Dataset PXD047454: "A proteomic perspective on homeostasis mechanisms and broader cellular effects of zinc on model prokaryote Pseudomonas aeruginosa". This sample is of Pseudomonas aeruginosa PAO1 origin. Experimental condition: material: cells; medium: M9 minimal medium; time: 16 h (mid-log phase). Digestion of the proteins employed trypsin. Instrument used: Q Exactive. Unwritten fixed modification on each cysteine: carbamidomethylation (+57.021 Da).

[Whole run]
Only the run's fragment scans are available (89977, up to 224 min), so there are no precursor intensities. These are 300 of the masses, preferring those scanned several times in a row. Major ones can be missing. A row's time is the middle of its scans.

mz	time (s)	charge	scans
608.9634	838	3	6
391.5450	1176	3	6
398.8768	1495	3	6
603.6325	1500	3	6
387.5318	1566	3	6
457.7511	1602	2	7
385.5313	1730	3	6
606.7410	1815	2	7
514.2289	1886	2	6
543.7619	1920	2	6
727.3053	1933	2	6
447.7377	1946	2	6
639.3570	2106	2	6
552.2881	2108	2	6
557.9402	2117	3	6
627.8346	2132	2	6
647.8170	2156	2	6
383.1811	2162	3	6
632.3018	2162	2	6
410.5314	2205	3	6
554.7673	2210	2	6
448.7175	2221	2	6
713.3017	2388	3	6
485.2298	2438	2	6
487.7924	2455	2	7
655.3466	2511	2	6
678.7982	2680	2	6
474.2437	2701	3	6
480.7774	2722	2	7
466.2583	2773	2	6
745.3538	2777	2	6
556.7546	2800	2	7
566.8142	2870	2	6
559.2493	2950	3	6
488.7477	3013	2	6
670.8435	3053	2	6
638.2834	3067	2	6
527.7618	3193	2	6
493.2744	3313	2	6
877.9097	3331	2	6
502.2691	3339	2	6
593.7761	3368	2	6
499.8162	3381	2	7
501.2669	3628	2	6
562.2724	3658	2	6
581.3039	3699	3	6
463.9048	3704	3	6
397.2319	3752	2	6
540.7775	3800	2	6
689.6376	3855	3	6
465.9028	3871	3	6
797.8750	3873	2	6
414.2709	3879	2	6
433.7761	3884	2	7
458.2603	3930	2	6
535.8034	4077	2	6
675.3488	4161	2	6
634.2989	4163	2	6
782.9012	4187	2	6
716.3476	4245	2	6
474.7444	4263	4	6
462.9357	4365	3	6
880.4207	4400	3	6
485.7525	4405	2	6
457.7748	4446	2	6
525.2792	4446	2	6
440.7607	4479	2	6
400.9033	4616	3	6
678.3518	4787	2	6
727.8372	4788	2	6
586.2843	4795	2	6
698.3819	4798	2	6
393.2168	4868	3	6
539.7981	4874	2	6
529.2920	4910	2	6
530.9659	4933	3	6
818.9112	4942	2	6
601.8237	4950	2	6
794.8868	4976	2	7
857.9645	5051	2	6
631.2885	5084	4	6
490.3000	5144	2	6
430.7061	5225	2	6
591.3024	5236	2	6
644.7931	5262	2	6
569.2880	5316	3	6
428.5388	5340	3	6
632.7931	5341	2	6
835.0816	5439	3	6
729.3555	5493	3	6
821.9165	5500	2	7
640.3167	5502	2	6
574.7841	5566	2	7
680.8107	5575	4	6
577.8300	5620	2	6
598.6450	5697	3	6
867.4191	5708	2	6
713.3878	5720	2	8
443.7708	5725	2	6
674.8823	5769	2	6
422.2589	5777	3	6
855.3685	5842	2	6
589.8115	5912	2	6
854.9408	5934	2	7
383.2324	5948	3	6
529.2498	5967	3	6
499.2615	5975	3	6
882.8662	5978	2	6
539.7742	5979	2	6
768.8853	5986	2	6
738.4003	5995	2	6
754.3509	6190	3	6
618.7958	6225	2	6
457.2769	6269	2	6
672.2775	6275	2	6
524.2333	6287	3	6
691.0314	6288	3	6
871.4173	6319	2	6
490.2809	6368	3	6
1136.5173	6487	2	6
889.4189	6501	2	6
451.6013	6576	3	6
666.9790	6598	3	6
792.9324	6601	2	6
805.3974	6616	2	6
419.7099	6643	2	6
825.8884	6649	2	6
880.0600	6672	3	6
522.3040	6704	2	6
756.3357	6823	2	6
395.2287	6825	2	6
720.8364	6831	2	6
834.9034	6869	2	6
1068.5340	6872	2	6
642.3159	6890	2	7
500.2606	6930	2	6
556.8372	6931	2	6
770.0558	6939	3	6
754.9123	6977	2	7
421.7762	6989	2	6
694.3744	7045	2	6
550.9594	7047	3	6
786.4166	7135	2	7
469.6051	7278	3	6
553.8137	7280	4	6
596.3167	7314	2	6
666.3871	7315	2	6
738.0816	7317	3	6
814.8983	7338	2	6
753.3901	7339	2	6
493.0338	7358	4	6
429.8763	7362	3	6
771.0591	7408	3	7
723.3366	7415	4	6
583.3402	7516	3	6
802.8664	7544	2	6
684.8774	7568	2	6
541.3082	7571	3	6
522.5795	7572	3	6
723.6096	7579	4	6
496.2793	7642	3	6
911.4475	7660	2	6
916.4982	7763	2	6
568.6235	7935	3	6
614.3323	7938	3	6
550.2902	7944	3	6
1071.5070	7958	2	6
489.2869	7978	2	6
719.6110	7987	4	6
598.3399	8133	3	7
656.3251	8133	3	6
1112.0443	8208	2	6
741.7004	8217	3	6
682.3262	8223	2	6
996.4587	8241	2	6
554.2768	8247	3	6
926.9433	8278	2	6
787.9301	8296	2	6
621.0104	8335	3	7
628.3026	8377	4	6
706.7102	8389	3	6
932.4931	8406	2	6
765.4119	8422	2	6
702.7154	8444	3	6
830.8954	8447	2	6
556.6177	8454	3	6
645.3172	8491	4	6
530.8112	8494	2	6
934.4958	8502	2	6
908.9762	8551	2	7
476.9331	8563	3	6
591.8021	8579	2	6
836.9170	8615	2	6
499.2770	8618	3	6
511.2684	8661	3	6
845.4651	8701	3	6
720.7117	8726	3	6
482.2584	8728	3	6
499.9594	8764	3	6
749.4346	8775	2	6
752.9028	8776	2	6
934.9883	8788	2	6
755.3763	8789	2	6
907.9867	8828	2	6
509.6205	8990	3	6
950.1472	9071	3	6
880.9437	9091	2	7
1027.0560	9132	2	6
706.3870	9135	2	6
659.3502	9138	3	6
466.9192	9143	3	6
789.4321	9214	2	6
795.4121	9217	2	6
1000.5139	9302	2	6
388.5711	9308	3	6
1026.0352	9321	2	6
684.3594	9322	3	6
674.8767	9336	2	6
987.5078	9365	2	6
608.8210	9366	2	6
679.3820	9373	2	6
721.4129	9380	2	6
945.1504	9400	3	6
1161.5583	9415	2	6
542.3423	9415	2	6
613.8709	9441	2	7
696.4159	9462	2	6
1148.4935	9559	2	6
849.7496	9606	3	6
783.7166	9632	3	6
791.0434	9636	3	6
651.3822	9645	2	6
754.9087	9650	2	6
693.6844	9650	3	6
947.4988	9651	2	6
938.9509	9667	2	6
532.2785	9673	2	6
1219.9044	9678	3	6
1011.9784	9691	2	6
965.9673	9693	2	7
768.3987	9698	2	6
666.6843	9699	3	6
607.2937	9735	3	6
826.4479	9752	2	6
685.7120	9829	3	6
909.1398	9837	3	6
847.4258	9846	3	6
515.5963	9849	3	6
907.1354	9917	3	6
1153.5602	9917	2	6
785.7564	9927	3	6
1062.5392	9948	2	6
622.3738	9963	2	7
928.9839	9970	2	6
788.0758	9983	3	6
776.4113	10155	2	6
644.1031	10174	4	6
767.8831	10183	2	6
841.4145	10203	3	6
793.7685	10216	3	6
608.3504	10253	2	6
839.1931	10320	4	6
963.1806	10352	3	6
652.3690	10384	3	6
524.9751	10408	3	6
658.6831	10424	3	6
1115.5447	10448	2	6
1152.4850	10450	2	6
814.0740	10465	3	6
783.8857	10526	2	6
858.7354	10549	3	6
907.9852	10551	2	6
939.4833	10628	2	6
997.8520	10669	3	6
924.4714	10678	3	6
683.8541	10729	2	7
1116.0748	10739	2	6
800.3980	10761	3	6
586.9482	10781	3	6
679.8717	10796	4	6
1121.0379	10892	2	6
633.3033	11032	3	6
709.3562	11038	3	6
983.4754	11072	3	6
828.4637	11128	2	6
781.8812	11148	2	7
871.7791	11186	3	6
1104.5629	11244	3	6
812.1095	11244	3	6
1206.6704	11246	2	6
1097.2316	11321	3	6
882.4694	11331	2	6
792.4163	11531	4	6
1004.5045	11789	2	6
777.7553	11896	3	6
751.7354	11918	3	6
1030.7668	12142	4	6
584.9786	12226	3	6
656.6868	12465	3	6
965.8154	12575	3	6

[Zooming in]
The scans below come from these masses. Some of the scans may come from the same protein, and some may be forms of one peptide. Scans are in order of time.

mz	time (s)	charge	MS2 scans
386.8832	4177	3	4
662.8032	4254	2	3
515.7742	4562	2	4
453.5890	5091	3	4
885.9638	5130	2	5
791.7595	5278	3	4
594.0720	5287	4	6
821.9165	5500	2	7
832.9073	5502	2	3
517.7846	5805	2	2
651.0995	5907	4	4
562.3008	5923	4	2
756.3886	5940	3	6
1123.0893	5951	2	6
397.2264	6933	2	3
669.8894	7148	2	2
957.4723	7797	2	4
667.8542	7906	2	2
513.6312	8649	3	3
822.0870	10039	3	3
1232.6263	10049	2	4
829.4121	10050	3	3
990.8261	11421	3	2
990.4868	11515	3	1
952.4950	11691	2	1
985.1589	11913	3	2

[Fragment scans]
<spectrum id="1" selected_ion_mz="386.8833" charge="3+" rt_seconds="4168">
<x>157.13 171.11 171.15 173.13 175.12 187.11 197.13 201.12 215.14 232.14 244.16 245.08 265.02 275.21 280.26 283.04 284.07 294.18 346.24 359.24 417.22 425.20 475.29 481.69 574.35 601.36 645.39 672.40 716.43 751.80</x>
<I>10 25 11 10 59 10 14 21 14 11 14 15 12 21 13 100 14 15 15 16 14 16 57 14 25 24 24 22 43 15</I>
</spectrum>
Fragment annotation:
| m/z | ion |
|---|---|
| 275.21 | y2+ |
| 346.24 | y3+ |
| 475.29 | y4+ |
| 574.35 | y5+ |
| 645.39 | y6+ |
| 716.43 | y7+ |
| 245.08 | b2+ |
| 425.20 | b4-H2O+ |
Putative IDs: {"EDVVAAVEAKK": 0.99}
Source protein: Dihydrolipoyllysine-residue succinyltransferase component of 2-oxoglutarate dehydrogenase complex (sucB, Q9I3D2)

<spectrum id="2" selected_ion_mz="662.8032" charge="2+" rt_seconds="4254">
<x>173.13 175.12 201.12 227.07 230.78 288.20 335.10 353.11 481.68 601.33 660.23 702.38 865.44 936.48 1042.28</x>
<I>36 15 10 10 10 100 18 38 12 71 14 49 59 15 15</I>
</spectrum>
Fragment annotation:
| m/z | ion |
|---|---|
| 175.12 | y1+ |
| 288.20 | y2+ |
| 601.33 | y5+ |
| 702.38 | y6+ |
| 865.44 | y7+ |
| 936.48 | y8+ |
| 227.07 | b2-H2O+ |
Putative IDs: {"EDGSAYTPTDLR": 0.99}
Source protein: Resistance-Nodulation-Cell Division (RND) divalent metal cation efflux transporter CzcA (czcA, Q9I0W2)

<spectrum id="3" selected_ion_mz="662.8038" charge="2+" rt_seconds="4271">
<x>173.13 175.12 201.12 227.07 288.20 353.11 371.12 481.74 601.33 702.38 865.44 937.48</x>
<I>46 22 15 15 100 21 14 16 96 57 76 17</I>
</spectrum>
The same precursor as scan 2 and at about the same time. Recurring here: scan 2's y1+, y2+, y5+, y6+ and y7+.
Fragment annotation:
| m/z | ion |
|---|---|
| 175.12 | y1+ |
| 288.20 | y2+ |
| 601.33 | y5+ |
| 702.38 | y6+ |
| 865.44 | y7+ |
| 227.07 | b2-H2O+ |
| 371.12 | b4-H2O+ |
Putative IDs: {"EDGSAYTPTDLR": 0.90}
Source protein: Resistance-Nodulation-Cell Division (RND) divalent metal cation efflux transporter CzcA (czcA, Q9I0W2)

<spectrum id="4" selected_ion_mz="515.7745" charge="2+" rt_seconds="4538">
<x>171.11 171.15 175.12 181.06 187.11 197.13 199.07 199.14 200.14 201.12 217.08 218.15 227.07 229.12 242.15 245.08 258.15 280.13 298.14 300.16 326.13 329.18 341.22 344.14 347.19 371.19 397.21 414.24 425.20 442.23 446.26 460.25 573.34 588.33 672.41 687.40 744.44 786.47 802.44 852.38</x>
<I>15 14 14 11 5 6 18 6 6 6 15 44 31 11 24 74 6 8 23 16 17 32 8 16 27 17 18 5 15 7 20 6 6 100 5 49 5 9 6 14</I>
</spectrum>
Relative to scan 1, the neutral mass is about 128.09 Da lighter. Recurring here: that scan's b2+. Moved by the same mass: that scan's y3+ to 218.15 (y2+ here), y4+ to 347.19 (y3+ here), y5+ to 446.26 (y4+ here), y7+ to 588.33 (y6+ here).
Fragment annotation:
| m/z | ion |
|---|---|
| 218.15 | y2+ |
| 347.19 | y3+ |
| 446.26 | y4+ |
| 588.33 | y6+ |
| 687.40 | y7+ |
| 786.47 | y8+ |
| 245.08 | b2+ |
| 344.14 | b3+ |
| 200.14 | y2-H2O+ |
| 201.12 | y2-NH3+ |
| 329.18 | y3-H2O+ |
| 227.07 | b2-H2O+ |
| 326.13 | b3-H2O+ |
| 425.20 | b4-H2O+ |
| 217.08 | a2+ |
| 171.11 | internal VA |
| 171.15 | internal VV-CO |
| 199.14 | internal VV |
| 229.12 | internal VE |
| 242.15 | internal VAA |
| 300.16 | internal AVE |
| 341.22 | internal VVAA |
| 371.19 | internal AAVE |
Putative IDs: {"EDVVAAVEAK": 0.99}
Source protein: Dihydrolipoyllysine-residue succinyltransferase component of 2-oxoglutarate dehydrogenase complex (sucB, Q9I3D2)

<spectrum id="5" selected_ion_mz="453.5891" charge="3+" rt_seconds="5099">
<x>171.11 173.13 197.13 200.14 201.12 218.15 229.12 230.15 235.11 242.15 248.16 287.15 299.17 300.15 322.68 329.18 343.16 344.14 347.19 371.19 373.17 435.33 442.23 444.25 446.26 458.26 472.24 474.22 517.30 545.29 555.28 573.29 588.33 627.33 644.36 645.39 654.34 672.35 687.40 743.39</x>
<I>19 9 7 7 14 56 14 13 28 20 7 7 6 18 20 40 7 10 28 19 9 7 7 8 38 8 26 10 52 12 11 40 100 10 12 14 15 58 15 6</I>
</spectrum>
Compared with scan 4, the neutral mass is about 328.21 Da heavier. Recurring here: scan 4's y2+, y3+, y4+, y6+ and y7+. Shifted by that mass: that scan's b2+ to 573.29 (b5+ here), b3+ to 672.35 (b6+ here).
Fragment annotation:
| m/z | ion |
|---|---|
| 218.15 | y2+ |
| 347.19 | y3+ |
| 446.26 | y4+ |
| 517.30 | y5+ |
| 588.33 | y6+ |
| 687.40 | y7+ |
| 201.12 | b2+ |
| 458.26 | b4+ |
| 573.29 | b5+ |
| 287.15 | b5++ |
| 672.35 | b6+ |
| 200.14 | y2-H2O+ |
| 329.18 | y3-H2O+ |
| 555.28 | b5-H2O+ |
| 654.34 | b6-H2O+ |
| 173.13 | a2+ |
| 545.29 | a5+ |
| 644.36 | a6+ |
| 171.11 | internal VA |
| 229.12 | internal VE |
| 230.15 | internal TK |
| 242.15 | internal VAA |
| 300.15 | internal AVE |
| 344.14 | internal EDV |
| 371.19 | internal AAVE |
| 373.17 | internal KED |
| 472.24 | internal KEDV |
| 474.22 | internal TKED |
Putative IDs: {"VTKEDVVAAVEAK": 0.99}
Source protein: Dihydrolipoyllysine-residue succinyltransferase component of 2-oxoglutarate dehydrogenase complex (sucB, Q9I3D2)

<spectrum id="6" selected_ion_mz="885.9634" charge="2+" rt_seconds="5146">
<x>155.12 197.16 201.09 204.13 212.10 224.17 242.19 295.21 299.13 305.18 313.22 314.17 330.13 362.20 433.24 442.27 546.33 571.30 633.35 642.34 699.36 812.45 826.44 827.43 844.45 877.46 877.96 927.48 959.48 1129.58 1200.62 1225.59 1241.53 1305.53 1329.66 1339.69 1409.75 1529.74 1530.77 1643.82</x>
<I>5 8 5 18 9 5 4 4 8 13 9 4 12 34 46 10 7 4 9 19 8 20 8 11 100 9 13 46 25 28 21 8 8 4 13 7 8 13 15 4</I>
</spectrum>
Fragment annotation:
| m/z | ion |
|---|---|
| 204.13 | y2+ |
| 305.18 | y3+ |
| 362.20 | y4+ |
| 433.24 | y5+ |
| 546.33 | y6+ |
| 633.35 | y7+ |
| 844.45 | y9+ |
| 959.48 | y10+ |
| 1129.58 | y12+ |
| 1200.62 | y13+ |
| 1329.66 | y14+ |
| 1529.74 | y16+ |
| 242.19 | b2+ |
| 313.22 | b3+ |
| 442.27 | b4+ |
| 571.30 | b5+ |
| 642.34 | b6+ |
| 699.36 | b7+ |
| 812.45 | b8+ |
| 927.48 | b9+ |
| 826.44 | y9-H2O+ |
| 224.17 | b2-H2O+ |
| 295.21 | b3-H2O+ |
| 877.46 | p-NH3++ |
| 201.09 | internal AE |
| 212.10 | internal PN |
| 299.13 | internal PNS |
| 314.17 | internal LAE |
| 330.13 | internal AEE |
| 877.96 | p-NH3++ iso1 |
Putative IDs: {"KLAEEAGIDPNSIAGTGK": 0.99}
Source protein: Dihydrolipoyllysine-residue succinyltransferase component of 2-oxoglutarate dehydrogenase complex (sucB, Q9I3D2)

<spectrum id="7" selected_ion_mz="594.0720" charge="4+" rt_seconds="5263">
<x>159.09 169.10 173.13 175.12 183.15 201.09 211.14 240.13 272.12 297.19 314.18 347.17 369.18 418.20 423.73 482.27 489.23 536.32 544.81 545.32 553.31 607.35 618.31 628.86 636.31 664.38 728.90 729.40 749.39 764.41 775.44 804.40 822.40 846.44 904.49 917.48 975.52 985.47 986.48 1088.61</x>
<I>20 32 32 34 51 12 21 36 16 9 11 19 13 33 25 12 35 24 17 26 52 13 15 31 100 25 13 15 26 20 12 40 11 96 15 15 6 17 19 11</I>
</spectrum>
Fragment annotation:
| m/z | ion |
|---|---|
| 175.12 | y1+ |
| 347.17 | y3+ |
| 418.20 | y4+ |
| 636.31 | y6+ |
| 749.39 | y7+ |
| 846.44 | y8+ |
| 423.73 | y8++ |
| 917.48 | y9+ |
| 314.18 | b3+ |
| 482.27 | b5+ |
| 553.31 | b6+ |
| 1088.61 | b12+ |
| 544.81 | b12++ |
| 628.86 | b14++ |
| 664.38 | b15++ |
| 728.90 | b16++ |
| 764.41 | b17++ |
| 169.10 | internal AP |
| 183.15 | internal PI-CO |
| 201.09 | internal AE |
| 211.14 | internal PI |
| 240.13 | internal APA |
| 272.12 | internal AAE |
| 297.19 | internal PAK |
| 369.18 | internal PAAE |
| 729.40 | b16++ iso1 |
Putative IDs: {"KNAPAAPAKPAAPAAEAPIFAAGDR": 0.99}
Source protein: Dihydrolipoyllysine-residue succinyltransferase component of 2-oxoglutarate dehydrogenase complex (sucB, Q9I3D2)

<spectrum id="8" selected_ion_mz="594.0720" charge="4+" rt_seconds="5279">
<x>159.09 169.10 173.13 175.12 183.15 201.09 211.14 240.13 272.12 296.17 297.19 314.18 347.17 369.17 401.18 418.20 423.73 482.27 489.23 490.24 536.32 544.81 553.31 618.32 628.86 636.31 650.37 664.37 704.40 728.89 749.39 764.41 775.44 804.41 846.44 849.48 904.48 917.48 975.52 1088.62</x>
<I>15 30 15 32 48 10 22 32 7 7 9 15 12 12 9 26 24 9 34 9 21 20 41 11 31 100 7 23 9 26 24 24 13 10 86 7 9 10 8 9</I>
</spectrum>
Same precursor as scan 7 and at about the same time. The peaks in common include scan 7's y1+, y3+, y4+, y6+, y7+, y8+, y8++ and y9+.
Fragment annotation:
| m/z | ion |
|---|---|
| 175.12 | y1+ |
| 347.17 | y3+ |
| 418.20 | y4+ |
| 636.31 | y6+ |
| 749.39 | y7+ |
| 846.44 | y8+ |
| 423.73 | y8++ |
| 917.48 | y9+ |
| 314.18 | b3+ |
| 482.27 | b5+ |
| 553.31 | b6+ |
| 849.48 | b9+ |
| 1088.62 | b12+ |
| 544.81 | b12++ |
| 628.86 | b14++ |
| 664.37 | b15++ |
| 728.89 | b16++ |
| 764.41 | b17++ |
| 401.18 | y4-NH3+ |
| 296.17 | b3-H2O+ |
| 169.10 | internal AP |
| 183.15 | internal PI-CO |
| 201.09 | internal AE |
| 211.14 | internal PI |
| 240.13 | internal APA |
| 272.12 | internal AAE |
| 297.19 | internal PAK |
| 369.17 | internal PAAE |
Putative IDs: {"KNAPAAPAKPAAPAAEAPIFAAGDR": 0.99}
Source protein: Dihydrolipoyllysine-residue succinyltransferase component of 2-oxoglutarate dehydrogenase complex (sucB, Q9I3D2)

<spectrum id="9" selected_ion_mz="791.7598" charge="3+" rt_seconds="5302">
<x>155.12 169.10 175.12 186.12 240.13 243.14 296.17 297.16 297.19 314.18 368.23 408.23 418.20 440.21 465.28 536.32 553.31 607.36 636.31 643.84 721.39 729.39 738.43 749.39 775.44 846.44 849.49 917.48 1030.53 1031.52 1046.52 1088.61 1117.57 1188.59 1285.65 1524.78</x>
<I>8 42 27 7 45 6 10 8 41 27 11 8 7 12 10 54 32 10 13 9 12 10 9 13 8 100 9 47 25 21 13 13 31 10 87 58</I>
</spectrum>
Same neutral mass as scan 7, in a different charge state. Recurring here: that scan's b6+, b12+, y1+, y4+, y6+, y7+, y8+ and y9+.
Fragment annotation:
| m/z | ion |
|---|---|
| 175.12 | y1+ |
| 418.20 | y4+ |
| 636.31 | y6+ |
| 749.39 | y7+ |
| 846.44 | y8+ |
| 917.48 | y9+ |
| 1046.52 | y10+ |
| 1117.57 | y11+ |
| 1188.59 | y12+ |
| 1285.65 | y13+ |
| 1524.78 | y16+ |
| 1030.53 | y22++ |
| 243.14 | b2+ |
| 314.18 | b3+ |
| 553.31 | b6+ |
| 721.39 | b8+ |
| 849.49 | b9+ |
| 1088.61 | b12+ |
| 296.17 | b3-H2O+ |
| 297.16 | b3-NH3+ |
| 169.10 | internal AP |
| 240.13 | internal APA |
| 297.19 | internal PAK |
| 368.23 | internal APAK |
| 408.23 | internal PAAPA |
| 440.21 | internal PAAEA |
| 465.28 | internal PAKPA |
Putative IDs: {"KNAPAAPAKPAAPAAEAPIFAAGDR": 0.99}
Source protein: Dihydrolipoyllysine-residue succinyltransferase component of 2-oxoglutarate dehydrogenase complex (sucB, Q9I3D2)

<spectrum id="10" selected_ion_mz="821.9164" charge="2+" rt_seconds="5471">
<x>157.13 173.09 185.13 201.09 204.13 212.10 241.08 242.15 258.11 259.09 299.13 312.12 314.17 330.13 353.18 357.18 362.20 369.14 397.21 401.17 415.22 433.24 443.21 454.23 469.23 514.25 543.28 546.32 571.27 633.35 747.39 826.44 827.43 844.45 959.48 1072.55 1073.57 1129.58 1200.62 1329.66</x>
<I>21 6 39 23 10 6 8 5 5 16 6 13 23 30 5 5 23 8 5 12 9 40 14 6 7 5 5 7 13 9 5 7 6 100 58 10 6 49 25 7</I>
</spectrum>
Compared with scan 6, this peptide measures about 128.09 Da lighter. Recurring here: scan 6's y5+, y6+, y7+, y9+, y10+, y12+, y13+ and y14+. Shifted by that mass: scan 6's b3+ to 185.13 (b2+ here), b4+ to 314.17 (b3+ here), b5+ to 443.21 (b4+ here), b6+ to 514.25 (b5+ here), b7+ to 571.27 (b6+ here).
Fragment annotation:
| m/z | ion |
|---|---|
| 204.13 | y2+ |
| 362.20 | y4+ |
| 433.24 | y5+ |
| 546.32 | y6+ |
| 633.35 | y7+ |
| 747.39 | y8+ |
| 844.45 | y9+ |
| 959.48 | y10+ |
| 1072.55 | y11+ |
| 1129.58 | y12+ |
| 1200.62 | y13+ |
| 1329.66 | y14+ |
| 185.13 | b2+ |
| 314.17 | b3+ |
| 443.21 | b4+ |
| 514.25 | b5+ |
| 571.27 | b6+ |
| 826.44 | y9-H2O+ |
| 827.43 | y9-NH3+ |
| 157.13 | a2+ |
| 543.28 | a6+ |
| 173.09 | internal AE-CO |
| 201.09 | internal AE |
| 212.10 | internal PN |
| 241.08 | internal EE-H2O |
| 242.15 | internal AGI |
| 258.11 | internal EAG |
| 259.09 | internal EE |
| 299.13 | internal PNS |
| 312.12 | internal AEE-H2O |
| 330.13 | internal AEE |
| 357.18 | internal AGID |
| 401.17 | internal AEEA |
Putative IDs: {"LAEEAGIDPNSIAGTGK": 0.99}
Source protein: Dihydrolipoyllysine-residue succinyltransferase component of 2-oxoglutarate dehydrogenase complex (sucB, Q9I3D2)

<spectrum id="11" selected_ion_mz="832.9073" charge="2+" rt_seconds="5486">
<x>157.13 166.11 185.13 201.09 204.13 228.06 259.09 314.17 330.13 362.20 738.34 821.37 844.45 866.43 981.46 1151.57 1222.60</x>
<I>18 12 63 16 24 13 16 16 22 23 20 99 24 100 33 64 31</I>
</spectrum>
Against scan 10, this peptide measures about 21.98 Da heavier. Shared peaks include scan 10's b2+, b3+, y2+, y4+ and y9+. Shifted by that mass: scan 10's y10+ to 981.46, y12+ to 1151.57, y13+ to 1222.60.
Fragment annotation:
| m/z | ion |
|---|---|
| 204.13 | y2+ |
| 362.20 | y4+ |
| 844.45 | y9+ |
| 981.46 | y10+ |
| 1151.57 | y12+ |
| 1222.60 | y13+ |
| 185.13 | b2+ |
| 314.17 | b3+ |
| 821.37 | b8+ |
| 157.13 | a2+ |
| 201.09 | internal AE |
| 259.09 | internal EE |
| 330.13 | internal AEE |
Putative IDs: {"LAEEAGIDPNSIAGTGK with a sodium ion in place of a proton (+21.982 Da); the site is not settled": 0.90}
Source protein: Dihydrolipoyllysine-residue succinyltransferase component of 2-oxoglutarate dehydrogenase complex (sucB, Q9I3D2)

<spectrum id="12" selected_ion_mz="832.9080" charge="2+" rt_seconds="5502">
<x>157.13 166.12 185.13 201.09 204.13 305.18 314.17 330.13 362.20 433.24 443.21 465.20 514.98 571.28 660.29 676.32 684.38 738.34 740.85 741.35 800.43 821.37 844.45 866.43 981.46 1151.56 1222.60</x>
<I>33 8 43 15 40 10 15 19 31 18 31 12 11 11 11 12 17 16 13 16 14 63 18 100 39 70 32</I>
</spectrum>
The same precursor as scan 11 and at about the same time. The peaks in common include scan 11's b3+, b8+, y2+, y4+, y9+, y10+, y12+ and y13+.
Fragment annotation:
| m/z | ion |
|---|---|
| 204.13 | y2+ |
| 305.18 | y3+ |
| 362.20 | y4+ |
| 433.24 | y5+ |
| 844.45 | y9+ |
| 981.46 | y10+ |
| 1151.56 | y12+ |
| 1222.60 | y13+ |
| 676.32 | y14++ |
| 740.85 | y15++ |
| 185.13 | b2+ |
| 314.17 | b3+ |
| 443.21 | b4+ |
| 821.37 | b8+ |
| 157.13 | a2+ |
| 201.09 | internal AE |
| 330.13 | internal AEE |
| 741.35 | y15++ iso1 |
Putative IDs: {"LAEEAGIDPNSIAGTGK and a sodium ion in place of a proton (+21.982 Da), position not fixed by the fragments": 0.90}
Source protein: Dihydrolipoyllysine-residue succinyltransferase component of 2-oxoglutarate dehydrogenase complex (sucB, Q9I3D2)

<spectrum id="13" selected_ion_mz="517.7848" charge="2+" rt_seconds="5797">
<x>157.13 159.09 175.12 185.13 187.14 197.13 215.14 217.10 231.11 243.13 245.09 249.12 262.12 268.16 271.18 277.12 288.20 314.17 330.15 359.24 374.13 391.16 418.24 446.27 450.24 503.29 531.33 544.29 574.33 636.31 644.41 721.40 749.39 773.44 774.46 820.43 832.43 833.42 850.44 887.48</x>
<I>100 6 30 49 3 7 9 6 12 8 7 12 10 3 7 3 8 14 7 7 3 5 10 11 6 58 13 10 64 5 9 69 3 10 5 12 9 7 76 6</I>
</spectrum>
Fragment annotation:
| m/z | ion |
|---|---|
| 175.12 | y1+ |
| 418.24 | y4+ |
| 531.33 | y5+ |
| 644.41 | y6+ |
| 773.44 | y7+ |
| 887.48 | y8+ |
| 262.12 | b2+ |
| 391.16 | b3+ |
| 245.09 | b2-NH3+ |
| 374.13 | b3-NH3+ |
Putative IDs: {"FNELISGVR": 0.90}
Source protein: Resistance-Nodulation-Cell Division (RND) divalent metal cation efflux transporter CzcA (czcA, Q9I0W2)

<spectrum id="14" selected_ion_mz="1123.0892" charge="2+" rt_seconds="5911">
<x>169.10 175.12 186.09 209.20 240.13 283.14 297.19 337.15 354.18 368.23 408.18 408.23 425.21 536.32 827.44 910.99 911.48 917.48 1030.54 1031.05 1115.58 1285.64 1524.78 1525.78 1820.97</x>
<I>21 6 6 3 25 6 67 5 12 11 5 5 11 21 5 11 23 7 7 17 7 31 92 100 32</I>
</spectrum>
Compared with scan 9, this peptide measures about 128.09 Da lighter. Recurring here: that scan's y1+, y9+, y13+, y16+ and y22++. Shifted by that mass: scan 9's b3+ to 186.09 (b2+ here), b6+ to 425.21 (b5+ here).
Fragment annotation:
| m/z | ion |
|---|---|
| 175.12 | y1+ |
| 917.48 | y9+ |
| 1285.64 | y13+ |
| 1524.78 | y16+ |
| 1820.97 | y19+ |
| 910.99 | y19++ |
| 1030.54 | y22++ |
| 186.09 | b2+ |
| 283.14 | b3+ |
| 354.18 | b4+ |
| 425.21 | b5+ |
| 337.15 | b4-NH3+ |
| 408.18 | b5-NH3+ |
| 169.10 | internal AP |
| 240.13 | internal APA |
| 297.19 | internal PAK |
| 368.23 | internal APAK |
| 536.32 | internal PAAPAK |
| 1525.78 | y16+ iso1 |
Putative IDs: {"NAPAAPAKPAAPAAEAPIFAAGDR": 0.90}
Source protein: Dihydrolipoyllysine-residue succinyltransferase component of 2-oxoglutarate dehydrogenase complex (sucB, Q9I3D2)

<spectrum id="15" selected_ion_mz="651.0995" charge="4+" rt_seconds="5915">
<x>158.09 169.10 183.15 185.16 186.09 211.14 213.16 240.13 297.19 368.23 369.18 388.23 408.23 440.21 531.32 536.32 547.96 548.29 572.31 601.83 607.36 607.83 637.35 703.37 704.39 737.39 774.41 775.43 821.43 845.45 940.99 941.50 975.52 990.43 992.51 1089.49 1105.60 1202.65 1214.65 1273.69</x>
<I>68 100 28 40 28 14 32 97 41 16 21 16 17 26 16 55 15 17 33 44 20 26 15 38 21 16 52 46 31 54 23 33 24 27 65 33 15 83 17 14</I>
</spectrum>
Compared with scan 14, this peptide measures about 356.21 Da heavier. The peaks in common include that scan's b2+. Shifted by that mass: that scan's y1+ to 531.32 (y4+ here), y9+ to 1273.69 (y12+ here).
Fragment annotation:
| m/z | ion |
|---|---|
| 531.32 | y4+ |
| 703.37 | y6+ |
| 774.41 | y7+ |
| 845.45 | y8+ |
| 992.51 | y9+ |
| 1105.60 | y10+ |
| 1202.65 | y11+ |
| 601.83 | y11++ |
| 1273.69 | y12+ |
| 637.35 | y12++ |
| 737.39 | y14++ |
| 821.43 | y16++ |
| 547.96 | y16+++ |
| 940.99 | y19++ |
| 186.09 | b2+ |
| 941.50 | b21-NH3++ |
| 158.09 | a2+ |
| 169.10 | internal AP |
| 183.15 | internal PI-CO |
| 211.14 | internal PI |
| 240.13 | internal APA |
| 297.19 | internal PAK |
| 368.23 | internal APAK |
| 369.18 | internal PAAE |
| 408.23 | internal PAAPA |
| 440.21 | internal PAAEA |
| 536.32 | internal PAAPAK |
| 548.29 | y16+++ iso1 |
Putative IDs: {"NAPAAPAKPAAPAAEAPIFAAGDRVEK": 0.90}
Source protein: Dihydrolipoyllysine-residue succinyltransferase component of 2-oxoglutarate dehydrogenase complex (sucB, Q9I3D2)

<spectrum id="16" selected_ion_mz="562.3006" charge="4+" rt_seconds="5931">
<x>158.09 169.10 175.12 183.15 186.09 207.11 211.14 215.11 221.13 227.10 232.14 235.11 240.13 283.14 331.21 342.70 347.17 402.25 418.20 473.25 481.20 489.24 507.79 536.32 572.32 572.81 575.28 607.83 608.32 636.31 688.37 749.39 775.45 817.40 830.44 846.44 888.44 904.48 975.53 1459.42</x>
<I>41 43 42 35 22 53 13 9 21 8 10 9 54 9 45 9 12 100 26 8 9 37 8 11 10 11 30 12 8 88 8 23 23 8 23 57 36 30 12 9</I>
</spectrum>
Fragment annotation:
| m/z | ion |
|---|---|
| 175.12 | y1+ |
| 347.17 | y3+ |
| 418.20 | y4+ |
| 489.24 | y5+ |
| 636.31 | y6+ |
| 749.39 | y7+ |
| 846.44 | y8+ |
| 186.09 | b2+ |
| 283.14 | b3+ |
| 158.09 | a2+ |
| 240.13 | internal APA |
| 536.32 | internal PAAPAK |
Putative IDs: {"NAPAAPAKPAAPAAEAPIFAAGDR picked at isotope +1": 0.90}
Source protein: Dihydrolipoyllysine-residue succinyltransferase component of 2-oxoglutarate dehydrogenase complex (sucB, Q9I3D2)

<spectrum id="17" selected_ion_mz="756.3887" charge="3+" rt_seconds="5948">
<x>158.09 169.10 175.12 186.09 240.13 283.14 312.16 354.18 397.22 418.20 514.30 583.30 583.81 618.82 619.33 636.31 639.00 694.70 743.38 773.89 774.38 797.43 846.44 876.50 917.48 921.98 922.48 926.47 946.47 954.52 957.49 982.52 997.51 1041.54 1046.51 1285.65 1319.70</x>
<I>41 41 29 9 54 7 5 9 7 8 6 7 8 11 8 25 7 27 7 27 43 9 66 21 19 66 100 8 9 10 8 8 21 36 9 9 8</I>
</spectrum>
Fragment annotation: no assignments
Putative IDs: no reliable match

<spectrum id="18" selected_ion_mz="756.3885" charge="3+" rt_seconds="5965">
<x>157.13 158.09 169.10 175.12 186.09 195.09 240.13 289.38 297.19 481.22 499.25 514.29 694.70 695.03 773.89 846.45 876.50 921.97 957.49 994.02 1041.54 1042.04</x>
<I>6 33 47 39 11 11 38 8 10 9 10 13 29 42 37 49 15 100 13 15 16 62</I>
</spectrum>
Fragment annotation:
| m/z | ion |
|---|---|
| 175.12 | y1+ |
| 846.45 | y8+ |
| 773.89 | y16++ |
| 921.97 | y19++ |
| 957.49 | y20++ |
| 1041.54 | y22++ |
| 694.70 | y22+++ |
| 186.09 | b2+ |
| 158.09 | a2+ |
| 169.10 | internal AP |
| 240.13 | internal APA |
| 297.19 | internal PAK |
| 695.03 | y22+++ iso1 |
Putative IDs: {"NAPAAPAKPAAPAAEAPIFAAGDR with a sodium ion in place of a proton (+21.982 Da) (unlocalised)": 0.40}
Source protein: Dihydrolipoyllysine-residue succinyltransferase component of 2-oxoglutarate dehydrogenase complex (sucB, Q9I3D2), if the peptide is right

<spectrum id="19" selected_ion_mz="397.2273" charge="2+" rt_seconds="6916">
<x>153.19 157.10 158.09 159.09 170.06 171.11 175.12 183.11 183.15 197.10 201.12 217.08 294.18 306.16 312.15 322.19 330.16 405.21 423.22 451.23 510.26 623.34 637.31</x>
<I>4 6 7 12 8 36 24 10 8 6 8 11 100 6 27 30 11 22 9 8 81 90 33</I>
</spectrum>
Fragment annotation:
| m/z | ion |
|---|---|
| 294.18 | y2+ |
| 423.22 | y3+ |
| 510.26 | y4+ |
| 623.34 | y5+ |
| 171.11 | b2+ |
| 405.21 | y3-H2O+ |
| 183.11 | internal LS-H2O |
| 201.12 | internal LS |
| 217.08 | internal SE |
| 312.15 | internal LSE-H2O |
| 330.16 | internal LSE |
Putative IDs: {"GLLSEFK": 0.90, "GILSEFK": 0.10}
Source protein: Large-conductance mechanosensitive channel (mscL, Q9HVH7)

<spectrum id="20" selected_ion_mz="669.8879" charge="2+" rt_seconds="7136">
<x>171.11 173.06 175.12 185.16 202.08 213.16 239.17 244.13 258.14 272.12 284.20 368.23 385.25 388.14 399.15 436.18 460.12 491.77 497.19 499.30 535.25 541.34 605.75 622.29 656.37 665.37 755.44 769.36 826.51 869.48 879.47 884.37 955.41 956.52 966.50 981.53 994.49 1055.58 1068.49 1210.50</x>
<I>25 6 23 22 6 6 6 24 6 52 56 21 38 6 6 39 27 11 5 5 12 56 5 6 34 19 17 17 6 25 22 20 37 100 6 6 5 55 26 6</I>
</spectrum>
Fragment annotation:
| m/z | ion |
|---|---|
| 175.12 | y1+ |
| 385.25 | y3+ |
| 541.34 | y5+ |
| 656.37 | y6+ |
| 755.44 | y7+ |
| 869.48 | y8+ |
| 956.52 | y9+ |
| 1055.58 | y10+ |
| 171.11 | b2+ |
| 284.20 | b3+ |
| 368.23 | y3-NH3+ |
| 185.16 | internal IV-CO |
| 202.08 | internal SN |
| 213.16 | internal IV |
Putative IDs: {"GIIVSNVDGVPIR": 0.99}
Source protein: Resistance-Nodulation-Cell Division (RND) divalent metal cation efflux transporter CzcA (czcA, Q9I0W2)
Apparently also in the isolation window: DGVIADFSVCEK [z=2] - b2+ 173.06, b3+ 272.12, y3+ 436.18, y4+ 535.25, y5+ 622.29, y6+ 769.36, y8+ 955.41

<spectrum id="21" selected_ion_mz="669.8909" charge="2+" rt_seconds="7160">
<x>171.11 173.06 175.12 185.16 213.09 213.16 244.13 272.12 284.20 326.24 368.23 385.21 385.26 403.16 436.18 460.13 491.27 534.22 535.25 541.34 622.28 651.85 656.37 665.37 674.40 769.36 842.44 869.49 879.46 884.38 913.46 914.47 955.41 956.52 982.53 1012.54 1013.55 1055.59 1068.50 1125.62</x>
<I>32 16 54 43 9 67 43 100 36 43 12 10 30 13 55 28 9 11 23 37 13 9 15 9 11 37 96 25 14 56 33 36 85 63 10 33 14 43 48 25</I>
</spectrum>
The same precursor as scan 20 and at about the same time. The peaks in common include scan 20's b3+, y1+, y3+, y5+, y6+, y8+, y9+ and y10+.
Fragment annotation:
| m/z | ion |
|---|---|
| 175.12 | y1+ |
| 385.26 | y3+ |
| 541.34 | y5+ |
| 656.37 | y6+ |
| 869.49 | y8+ |
| 956.52 | y9+ |
| 1055.59 | y10+ |
| 171.11 | b2+ |
| 284.20 | b3+ |
| 368.23 | y3-NH3+ |
| 326.24 | internal IIV |
Putative IDs: {"GIIVSNVDGVPIR": 0.99}
Source protein: Resistance-Nodulation-Cell Division (RND) divalent metal cation efflux transporter CzcA (czcA, Q9I0W2)
Apparently also in the isolation window: DGVIADFSVCEK [z=2] - b2+ 173.06, b3+ 272.12, b4+ 385.21, y3+ 436.18, y4+ 535.25, y5+ 622.28, y6+ 769.36, y7+ 884.38, y9+ 1068.50

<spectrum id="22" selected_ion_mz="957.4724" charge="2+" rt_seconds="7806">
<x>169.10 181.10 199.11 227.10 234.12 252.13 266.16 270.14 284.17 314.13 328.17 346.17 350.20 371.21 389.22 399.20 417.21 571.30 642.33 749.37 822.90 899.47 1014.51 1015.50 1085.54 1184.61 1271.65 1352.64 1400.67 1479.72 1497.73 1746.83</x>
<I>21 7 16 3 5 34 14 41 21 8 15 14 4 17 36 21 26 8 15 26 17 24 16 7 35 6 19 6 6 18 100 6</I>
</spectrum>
Fragment annotation:
| m/z | ion |
|---|---|
| 284.17 | y2+ |
| 571.30 | y4+ |
| 642.33 | y5+ |
| 899.47 | y8+ |
| 1014.51 | y9+ |
| 1085.54 | y10+ |
| 1184.61 | y11+ |
| 1271.65 | y12+ |
| 1400.67 | y13+ |
| 1497.73 | y14+ |
| 749.37 | y14++ |
| 822.90 | y15++ |
| 169.10 | b2+ |
| 270.14 | b3+ |
| 417.21 | b4+ |
| 266.16 | y2-H2O+ |
| 1479.72 | y14-H2O+ |
| 252.13 | b3-H2O+ |
| 399.20 | b4-H2O+ |
| 389.22 | a4+ |
| 181.10 | internal PT-H2O |
| 199.11 | internal PT |
| 227.10 | internal PE |
| 314.13 | internal PES |
| 328.17 | internal PTF-H2O |
| 346.17 | internal PTF |
Putative IDs: {"APTFPESVADGTVATWHK": 0.99}
Source protein: Dihydrolipoyllysine-residue succinyltransferase component of 2-oxoglutarate dehydrogenase complex (sucB, Q9I3D2)

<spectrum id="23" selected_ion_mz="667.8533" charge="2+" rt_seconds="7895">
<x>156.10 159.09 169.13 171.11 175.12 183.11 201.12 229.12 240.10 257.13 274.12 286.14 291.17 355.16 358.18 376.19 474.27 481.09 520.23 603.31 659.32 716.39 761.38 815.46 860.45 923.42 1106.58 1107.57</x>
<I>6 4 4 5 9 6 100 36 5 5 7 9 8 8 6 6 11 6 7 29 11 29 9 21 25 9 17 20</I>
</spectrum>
Fragment annotation:
| m/z | ion |
|---|---|
| 474.27 | y4+ |
| 603.31 | y5+ |
| 716.39 | y6+ |
| 815.46 | y7+ |
| 1106.58 | y10+ |
| 229.12 | b2+ |
| 286.14 | b3+ |
| 520.23 | b5+ |
| 355.16 | b4-H2O+ |
| 201.12 | a2+ |
| 171.11 | internal IG |
| 257.13 | internal QQ |
Putative IDs: {"DIGSFVLEAQQK": 0.99}
Source protein: Resistance-Nodulation-Cell Division (RND) divalent metal cation efflux transporter CzcA (czcA, Q9I0W2)

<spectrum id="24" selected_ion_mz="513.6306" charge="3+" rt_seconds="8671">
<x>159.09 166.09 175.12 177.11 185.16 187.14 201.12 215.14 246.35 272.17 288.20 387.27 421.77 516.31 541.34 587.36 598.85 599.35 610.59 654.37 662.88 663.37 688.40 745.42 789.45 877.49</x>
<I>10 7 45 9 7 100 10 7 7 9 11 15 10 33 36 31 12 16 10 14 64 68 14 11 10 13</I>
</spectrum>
Fragment annotation:
| m/z | ion |
|---|---|
| 175.12 | y1+ |
| 288.20 | y2+ |
| 541.34 | y8++ |
| 598.85 | y9++ |
| 662.88 | y10++ |
| 215.14 | b2+ |
| 654.37 | y10-NH3++ |
| 187.14 | a2+ |
| 159.09 | Imm-W |
| 599.35 | y9++ iso1 |
Putative IDs: {"TIQDWIIRPQLR": 0.90}
Source protein: Resistance-Nodulation-Cell Division (RND) divalent metal cation efflux transporter CzcA (czcA, Q9I0W2)

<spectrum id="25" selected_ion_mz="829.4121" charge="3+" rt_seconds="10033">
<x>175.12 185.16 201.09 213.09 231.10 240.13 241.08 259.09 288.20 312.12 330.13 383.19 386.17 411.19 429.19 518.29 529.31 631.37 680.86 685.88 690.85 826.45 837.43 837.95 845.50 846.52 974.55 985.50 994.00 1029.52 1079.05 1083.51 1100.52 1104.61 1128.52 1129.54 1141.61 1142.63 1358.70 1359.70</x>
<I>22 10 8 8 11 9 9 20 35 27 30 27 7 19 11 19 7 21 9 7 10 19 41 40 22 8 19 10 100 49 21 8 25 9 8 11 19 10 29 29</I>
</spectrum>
Fragment annotation:
| m/z | ion |
|---|---|
| 175.12 | y1+ |
| 288.20 | y2+ |
| 518.29 | y4+ |
| 631.37 | y5+ |
| 845.50 | y7+ |
| 974.55 | y8+ |
| 1358.70 | y12+ |
| 826.45 | y15++ |
| 994.00 | y18++ |
| 1029.52 | y19++ |
| 1079.05 | y20++ |
| 259.09 | b2+ |
| 330.13 | b3+ |
| 429.19 | b4+ |
| 1128.52 | b11+ |
| 985.50 | y18-NH3++ |
| 241.08 | b2-H2O+ |
| 312.12 | b3-H2O+ |
| 411.19 | b4-H2O+ |
| 231.10 | a2+ |
| 1100.52 | a11+ |
| 201.09 | internal EA |
| 1359.70 | y12+ iso1 |
Putative IDs: {"EEAVAPSEPPVPSAEETLLTEIR, carrying a sodium ion in place of a proton (+21.982 Da) at an undetermined site": 0.90}
Source protein: Large-conductance mechanosensitive channel (mscL, Q9HVH7)

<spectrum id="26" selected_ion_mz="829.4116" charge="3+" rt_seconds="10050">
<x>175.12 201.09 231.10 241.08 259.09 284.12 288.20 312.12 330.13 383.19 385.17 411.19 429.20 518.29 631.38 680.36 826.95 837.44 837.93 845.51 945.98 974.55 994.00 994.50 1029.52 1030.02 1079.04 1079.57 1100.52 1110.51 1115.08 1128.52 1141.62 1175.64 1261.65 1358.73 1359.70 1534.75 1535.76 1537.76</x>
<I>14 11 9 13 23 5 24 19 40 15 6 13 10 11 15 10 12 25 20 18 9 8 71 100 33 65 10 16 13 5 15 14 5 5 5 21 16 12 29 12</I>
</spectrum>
The same precursor as scan 25 and at about the same time. The peaks in common include that scan's y4+, y5+, y7+, y8+, y12+, y18++, y19++ and y20++.
Fragment annotation:
| m/z | ion |
|---|---|
| 175.12 | y1+ |
| 288.20 | y2+ |
| 518.29 | y4+ |
| 631.38 | y5+ |
| 845.51 | y7+ |
| 974.55 | y8+ |
| 1261.65 | y11+ |
| 1358.73 | y12+ |
| 994.00 | y18++ |
| 1029.52 | y19++ |
| 1079.04 | y20++ |
| 259.09 | b2+ |
| 330.13 | b3+ |
| 429.20 | b4+ |
| 1128.52 | b11+ |
| 241.08 | b2-H2O+ |
| 312.12 | b3-H2O+ |
| 411.19 | b4-H2O+ |
| 1110.51 | b11-H2O+ |
| 231.10 | a2+ |
| 1100.52 | a11+ |
| 201.09 | internal EA |
| 385.17 | internal PSAE |
| 994.50 | y18++ iso1 |
| 1030.02 | y19++ iso1 |
Putative IDs: {"EEAVAPSEPPVPSAEETLLTEIR plus a sodium ion in place of a proton (+21.982 Da), site not determined": 0.90}
Source protein: Large-conductance mechanosensitive channel (mscL, Q9HVH7)

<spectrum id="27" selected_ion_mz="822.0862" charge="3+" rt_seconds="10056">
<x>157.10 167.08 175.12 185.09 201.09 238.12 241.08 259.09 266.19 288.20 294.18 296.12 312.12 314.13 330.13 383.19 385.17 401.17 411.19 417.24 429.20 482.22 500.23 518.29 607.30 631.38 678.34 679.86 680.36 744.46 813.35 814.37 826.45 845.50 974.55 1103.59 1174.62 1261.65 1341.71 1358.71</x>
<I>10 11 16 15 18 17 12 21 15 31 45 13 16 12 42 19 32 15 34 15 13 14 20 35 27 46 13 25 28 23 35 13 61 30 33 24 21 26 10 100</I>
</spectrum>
Relative to scan 26, the neutral mass is about 21.98 Da lighter. Shared peaks include scan 26's y1+, y2+, y4+, y5+, y7+, y8+, y11+ and y12+.
Fragment annotation:
| m/z | ion |
|---|---|
| 175.12 | y1+ |
| 288.20 | y2+ |
| 417.24 | y3+ |
| 518.29 | y4+ |
| 631.38 | y5+ |
| 744.46 | y6+ |
| 845.50 | y7+ |
| 974.55 | y8+ |
| 1103.59 | y9+ |
| 1174.62 | y10+ |
| 1261.65 | y11+ |
| 1358.71 | y12+ |
| 679.86 | y12++ |
| 826.45 | y15++ |
| 259.09 | b2+ |
| 330.13 | b3+ |
| 429.20 | b4+ |
| 500.23 | b5+ |
| 813.35 | b8+ |
| 241.08 | b2-H2O+ |
| 312.12 | b3-H2O+ |
| 411.19 | b4-H2O+ |
| 482.22 | b5-H2O+ |
| 157.10 | internal PS-CO |
| 167.08 | internal PS-H2O |
| 185.09 | internal PS |
| 201.09 | internal EA |
| 294.18 | internal PPV |
| 296.12 | internal PSE-H2O |
| 314.13 | internal PSE |
| 385.17 | internal APSE |
| 607.30 | internal PSEPPV |
| 680.36 | y12++ iso1 |
Putative IDs: {"EEAVAPSEPPVPSAEETLLTEIR": 0.99}
Source protein: Large-conductance mechanosensitive channel (mscL, Q9HVH7)

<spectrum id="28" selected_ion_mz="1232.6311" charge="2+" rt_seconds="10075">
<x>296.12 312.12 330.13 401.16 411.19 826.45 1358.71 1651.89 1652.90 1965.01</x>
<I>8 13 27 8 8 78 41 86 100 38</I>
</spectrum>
The same neutral mass as scan 27, in a different charge state and at about the same time. Shared peaks include that scan's b3+, y12+ and y15++.
Fragment annotation:
| m/z | ion |
|---|---|
| 1358.71 | y12+ |
| 1651.89 | y15+ |
| 826.45 | y15++ |
| 1965.01 | y18+ |
| 330.13 | b3+ |
| 312.12 | b3-H2O+ |
| 411.19 | b4-H2O+ |
| 1652.90 | y15+ iso1 |
Putative IDs: {"EEAVAPSEPPVPSAEETLLTEIR": 0.60}
Source protein: Large-conductance mechanosensitive channel (mscL, Q9HVH7), if the peptide is right

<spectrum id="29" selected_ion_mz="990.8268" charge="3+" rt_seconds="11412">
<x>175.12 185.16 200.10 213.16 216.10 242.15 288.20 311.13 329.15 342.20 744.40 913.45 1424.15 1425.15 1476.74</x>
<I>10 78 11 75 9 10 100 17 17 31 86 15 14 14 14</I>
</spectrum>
Fragment annotation:
| m/z | ion |
|---|---|
| 175.12 | y1+ |
| 288.20 | y2+ |
| 744.40 | y6+ |
| 213.16 | b2+ |
| 342.20 | b3+ |
| 185.16 | a2+ |
| 200.10 | internal AQ |
| 216.10 | internal QS |
| 311.13 | internal EAQ-H2O |
| 329.15 | internal EAQ |
Putative IDs: {"LVEAQSAM(ox)AMLTTFNEVNMKPIMDLR picked at isotope +1": 0.20, "LVEAQSAMAMLTTFNEVNM(ox)KPIMDLR picked at isotope +1": 0.20, "LVEAQSAMAM(ox)LTTFNEVNMKPIMDLR picked at isotope +1": 0.20}
Source protein: Dihydrolipoyllysine-residue succinyltransferase component of 2-oxoglutarate dehydrogenase complex (sucB, Q9I3D2), if the peptide is right

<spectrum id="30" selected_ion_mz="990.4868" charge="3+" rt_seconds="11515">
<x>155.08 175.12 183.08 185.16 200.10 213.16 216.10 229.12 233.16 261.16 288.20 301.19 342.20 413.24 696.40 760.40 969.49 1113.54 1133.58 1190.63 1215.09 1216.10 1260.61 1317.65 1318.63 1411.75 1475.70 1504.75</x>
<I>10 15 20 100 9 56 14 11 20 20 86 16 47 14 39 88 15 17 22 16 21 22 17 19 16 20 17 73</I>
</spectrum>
Fragment annotation:
| m/z | ion |
|---|---|
| 175.12 | y1+ |
| 288.20 | y2+ |
| 760.40 | y6+ |
| 1133.58 | y9+ |
| 969.49 | y16++ |
| 1215.09 | y21++ |
| 213.16 | b2+ |
| 342.20 | b3+ |
| 413.24 | b4+ |
| 696.40 | y6-CH4SO+ |
| 185.16 | a2+ |
| 200.10 | internal AQ |
| 216.10 | internal QS |
| 229.12 | internal VE |
Putative IDs: {"LVEAQSAMAMLTTFNEVNMKPIM(ox)DLR": 0.90}
Source protein: Dihydrolipoyllysine-residue succinyltransferase component of 2-oxoglutarate dehydrogenase complex (sucB, Q9I3D2)

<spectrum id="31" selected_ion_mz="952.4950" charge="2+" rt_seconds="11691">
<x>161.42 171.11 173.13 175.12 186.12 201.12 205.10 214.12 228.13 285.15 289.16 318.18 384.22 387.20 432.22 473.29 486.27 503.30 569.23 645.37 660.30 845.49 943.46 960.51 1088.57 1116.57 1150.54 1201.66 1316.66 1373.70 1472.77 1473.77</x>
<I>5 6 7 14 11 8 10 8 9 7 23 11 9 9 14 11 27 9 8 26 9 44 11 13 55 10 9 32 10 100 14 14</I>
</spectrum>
Fragment annotation:
| m/z | ion |
|---|---|
| 175.12 | y1+ |
| 289.16 | y3+ |
| 473.29 | y5+ |
| 645.37 | y7+ |
| 960.51 | y10+ |
| 1088.57 | y11+ |
| 1201.66 | y12+ |
| 1373.70 | y14+ |
| 1472.77 | y15+ |
| 205.10 | b2+ |
| 318.18 | b3+ |
| 432.22 | b4+ |
| 171.11 | internal GL |
| 173.13 | internal TV-CO |
| 186.12 | internal NV-CO |
| 201.12 | internal TV |
| 214.12 | internal NV |
| 228.13 | internal LN |
| 285.15 | internal GLN |
| 384.22 | internal GLNV |
| 1473.77 | y15+ iso1 |
Putative IDs: {"FGLNVGDIQDTVATALGGR": 0.99}
Source protein: Resistance-Nodulation-Cell Division (RND) divalent metal cation efflux transporter CzcA (czcA, Q9I0W2)

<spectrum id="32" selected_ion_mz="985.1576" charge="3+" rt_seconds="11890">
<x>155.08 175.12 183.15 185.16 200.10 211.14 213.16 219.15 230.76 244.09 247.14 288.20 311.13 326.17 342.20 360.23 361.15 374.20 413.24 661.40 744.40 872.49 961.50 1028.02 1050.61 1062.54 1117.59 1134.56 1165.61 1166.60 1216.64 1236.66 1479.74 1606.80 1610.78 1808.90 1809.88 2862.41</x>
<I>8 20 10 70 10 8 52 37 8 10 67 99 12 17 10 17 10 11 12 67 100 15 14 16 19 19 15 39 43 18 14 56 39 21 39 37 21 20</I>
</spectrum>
Compared with scan 30, this peptide measures about 15.99 Da lighter. The peaks in common include scan 30's b2+, b3+, b4+, y1+ and y2+. Moved by the same mass, divided by the ion's charge: that scan's y6+ to 744.40, y9+ to 1117.59, y16++ to 961.50.
Fragment annotation:
| m/z | ion |
|---|---|
| 175.12 | y1+ |
| 288.20 | y2+ |
| 744.40 | y6+ |
| 872.49 | y7+ |
| 1117.59 | y9+ |
| 1216.64 | y10+ |
| 1606.80 | y13+ |
| 1808.90 | y15+ |
| 961.50 | y16++ |
| 1062.54 | y18++ |
| 213.16 | b2+ |
| 342.20 | b3+ |
| 413.24 | b4+ |
| 185.16 | a2+ |
| 183.15 | internal PI-CO |
| 200.10 | internal AQ |
| 211.14 | internal PI |
| 244.09 | internal NE |
| 361.15 | internal SAMA |
Putative IDs: {"LVEAQSAMAMLTTFNEVNMKPIMDLR": 0.99}
Source protein: Dihydrolipoyllysine-residue succinyltransferase component of 2-oxoglutarate dehydrogenase complex (sucB, Q9I3D2)
Apparently also in the isolation window: VFIMDQADEFLPLYLR [z=2] - b2+ 247.14, b3+ 360.23, y9+ 1165.61, y10+ 1236.66, y12+ 1479.74, y13+ 1610.78

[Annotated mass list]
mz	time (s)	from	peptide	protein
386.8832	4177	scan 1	EDVVAAVEAKK	sucB
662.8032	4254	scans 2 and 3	EDGSAYTPTDLR	czcA
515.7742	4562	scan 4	EDVVAAVEAK	sucB
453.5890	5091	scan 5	VTKEDVVAAVEAK	sucB
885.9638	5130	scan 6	KLAEEAGIDPNSIAGTGK	sucB
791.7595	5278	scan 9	KNAPAAPAKPAAPAAEAPIFAAGDR	sucB
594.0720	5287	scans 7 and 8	KNAPAAPAKPAAPAAEAPIFAAGDR	sucB
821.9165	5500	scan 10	LAEEAGIDPNSIAGTGK	sucB
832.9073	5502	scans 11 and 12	LAEEAGIDPNSIAGTGK, carrying a sodium ion in place of a proton (+21.982 Da) at an undetermined site	sucB
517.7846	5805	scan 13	FNELISGVR	czcA
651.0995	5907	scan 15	NAPAAPAKPAAPAAEAPIFAAGDRVEK	sucB
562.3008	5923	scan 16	NAPAAPAKPAAPAAEAPIFAAGDR picked at isotope +1	sucB
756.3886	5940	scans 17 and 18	NAPAAPAKPAAPAAEAPIFAAGDR plus a sodium ion in place of a proton (+21.982 Da), site not determined (only a guess)	sucB, if the peptide is right
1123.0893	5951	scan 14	NAPAAPAKPAAPAAEAPIFAAGDR	sucB
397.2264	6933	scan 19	GLLSEFK	mscL
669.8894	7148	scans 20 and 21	GIIVSNVDGVPIR	czcA
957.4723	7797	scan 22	APTFPESVADGTVATWHK	sucB
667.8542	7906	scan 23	DIGSFVLEAQQK	czcA
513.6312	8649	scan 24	TIQDWIIRPQLR	czcA
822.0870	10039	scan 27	EEAVAPSEPPVPSAEETLLTEIR	mscL
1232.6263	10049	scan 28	EEAVAPSEPPVPSAEETLLTEIR (uncertain)	mscL, if the peptide is right
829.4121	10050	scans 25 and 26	EEAVAPSEPPVPSAEETLLTEIR + a sodium ion in place of a proton (+21.982 Da) (site open)	mscL
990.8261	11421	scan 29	LVEAQSAM(ox)AMLTTFNEVNMKPIMDLR picked at isotope +1 (only a guess)	sucB, if the peptide is right
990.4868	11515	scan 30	LVEAQSAMAMLTTFNEVNMKPIM(ox)DLR	sucB
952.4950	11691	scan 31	FGLNVGDIQDTVATALGGR	czcA
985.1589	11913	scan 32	LVEAQSAMAMLTTFNEVNMKPIMDLR	sucB

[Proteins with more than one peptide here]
- Scans 1, 4, 5, 6, 7, 8, 9, 10, 11, 12, 14, 15, 16, 22, 30 and 32: 10 peptides of Dihydrolipoyllysine-residue succinyltransferase component of 2-oxoglutarate dehydrogenase complex (sucB, Q9I3D2). These scans cover residues 7-24, 119-136, 140-180 and 195-220 of its 409 residues. Scans 18 and 29 may belong here too.
- Scans 2, 3, 13, 20, 21, 23, 24 and 31: 6 peptides of Resistance-Nodulation-Cell Division (RND) divalent metal cation efflux transporter CzcA (czcA, Q9I0W2). These scans cover residues 153-176, 252-264, 674-682, 740-758 and 841-852 of its 1051 residues.
- Scans 19, 25, 26 and 27: 2 peptides of Large-conductance mechanosensitive channel (mscL, Q9HVH7). These scans cover residues 2-8 and 105-127 of its 137 residues. Scan 28 may belong here too.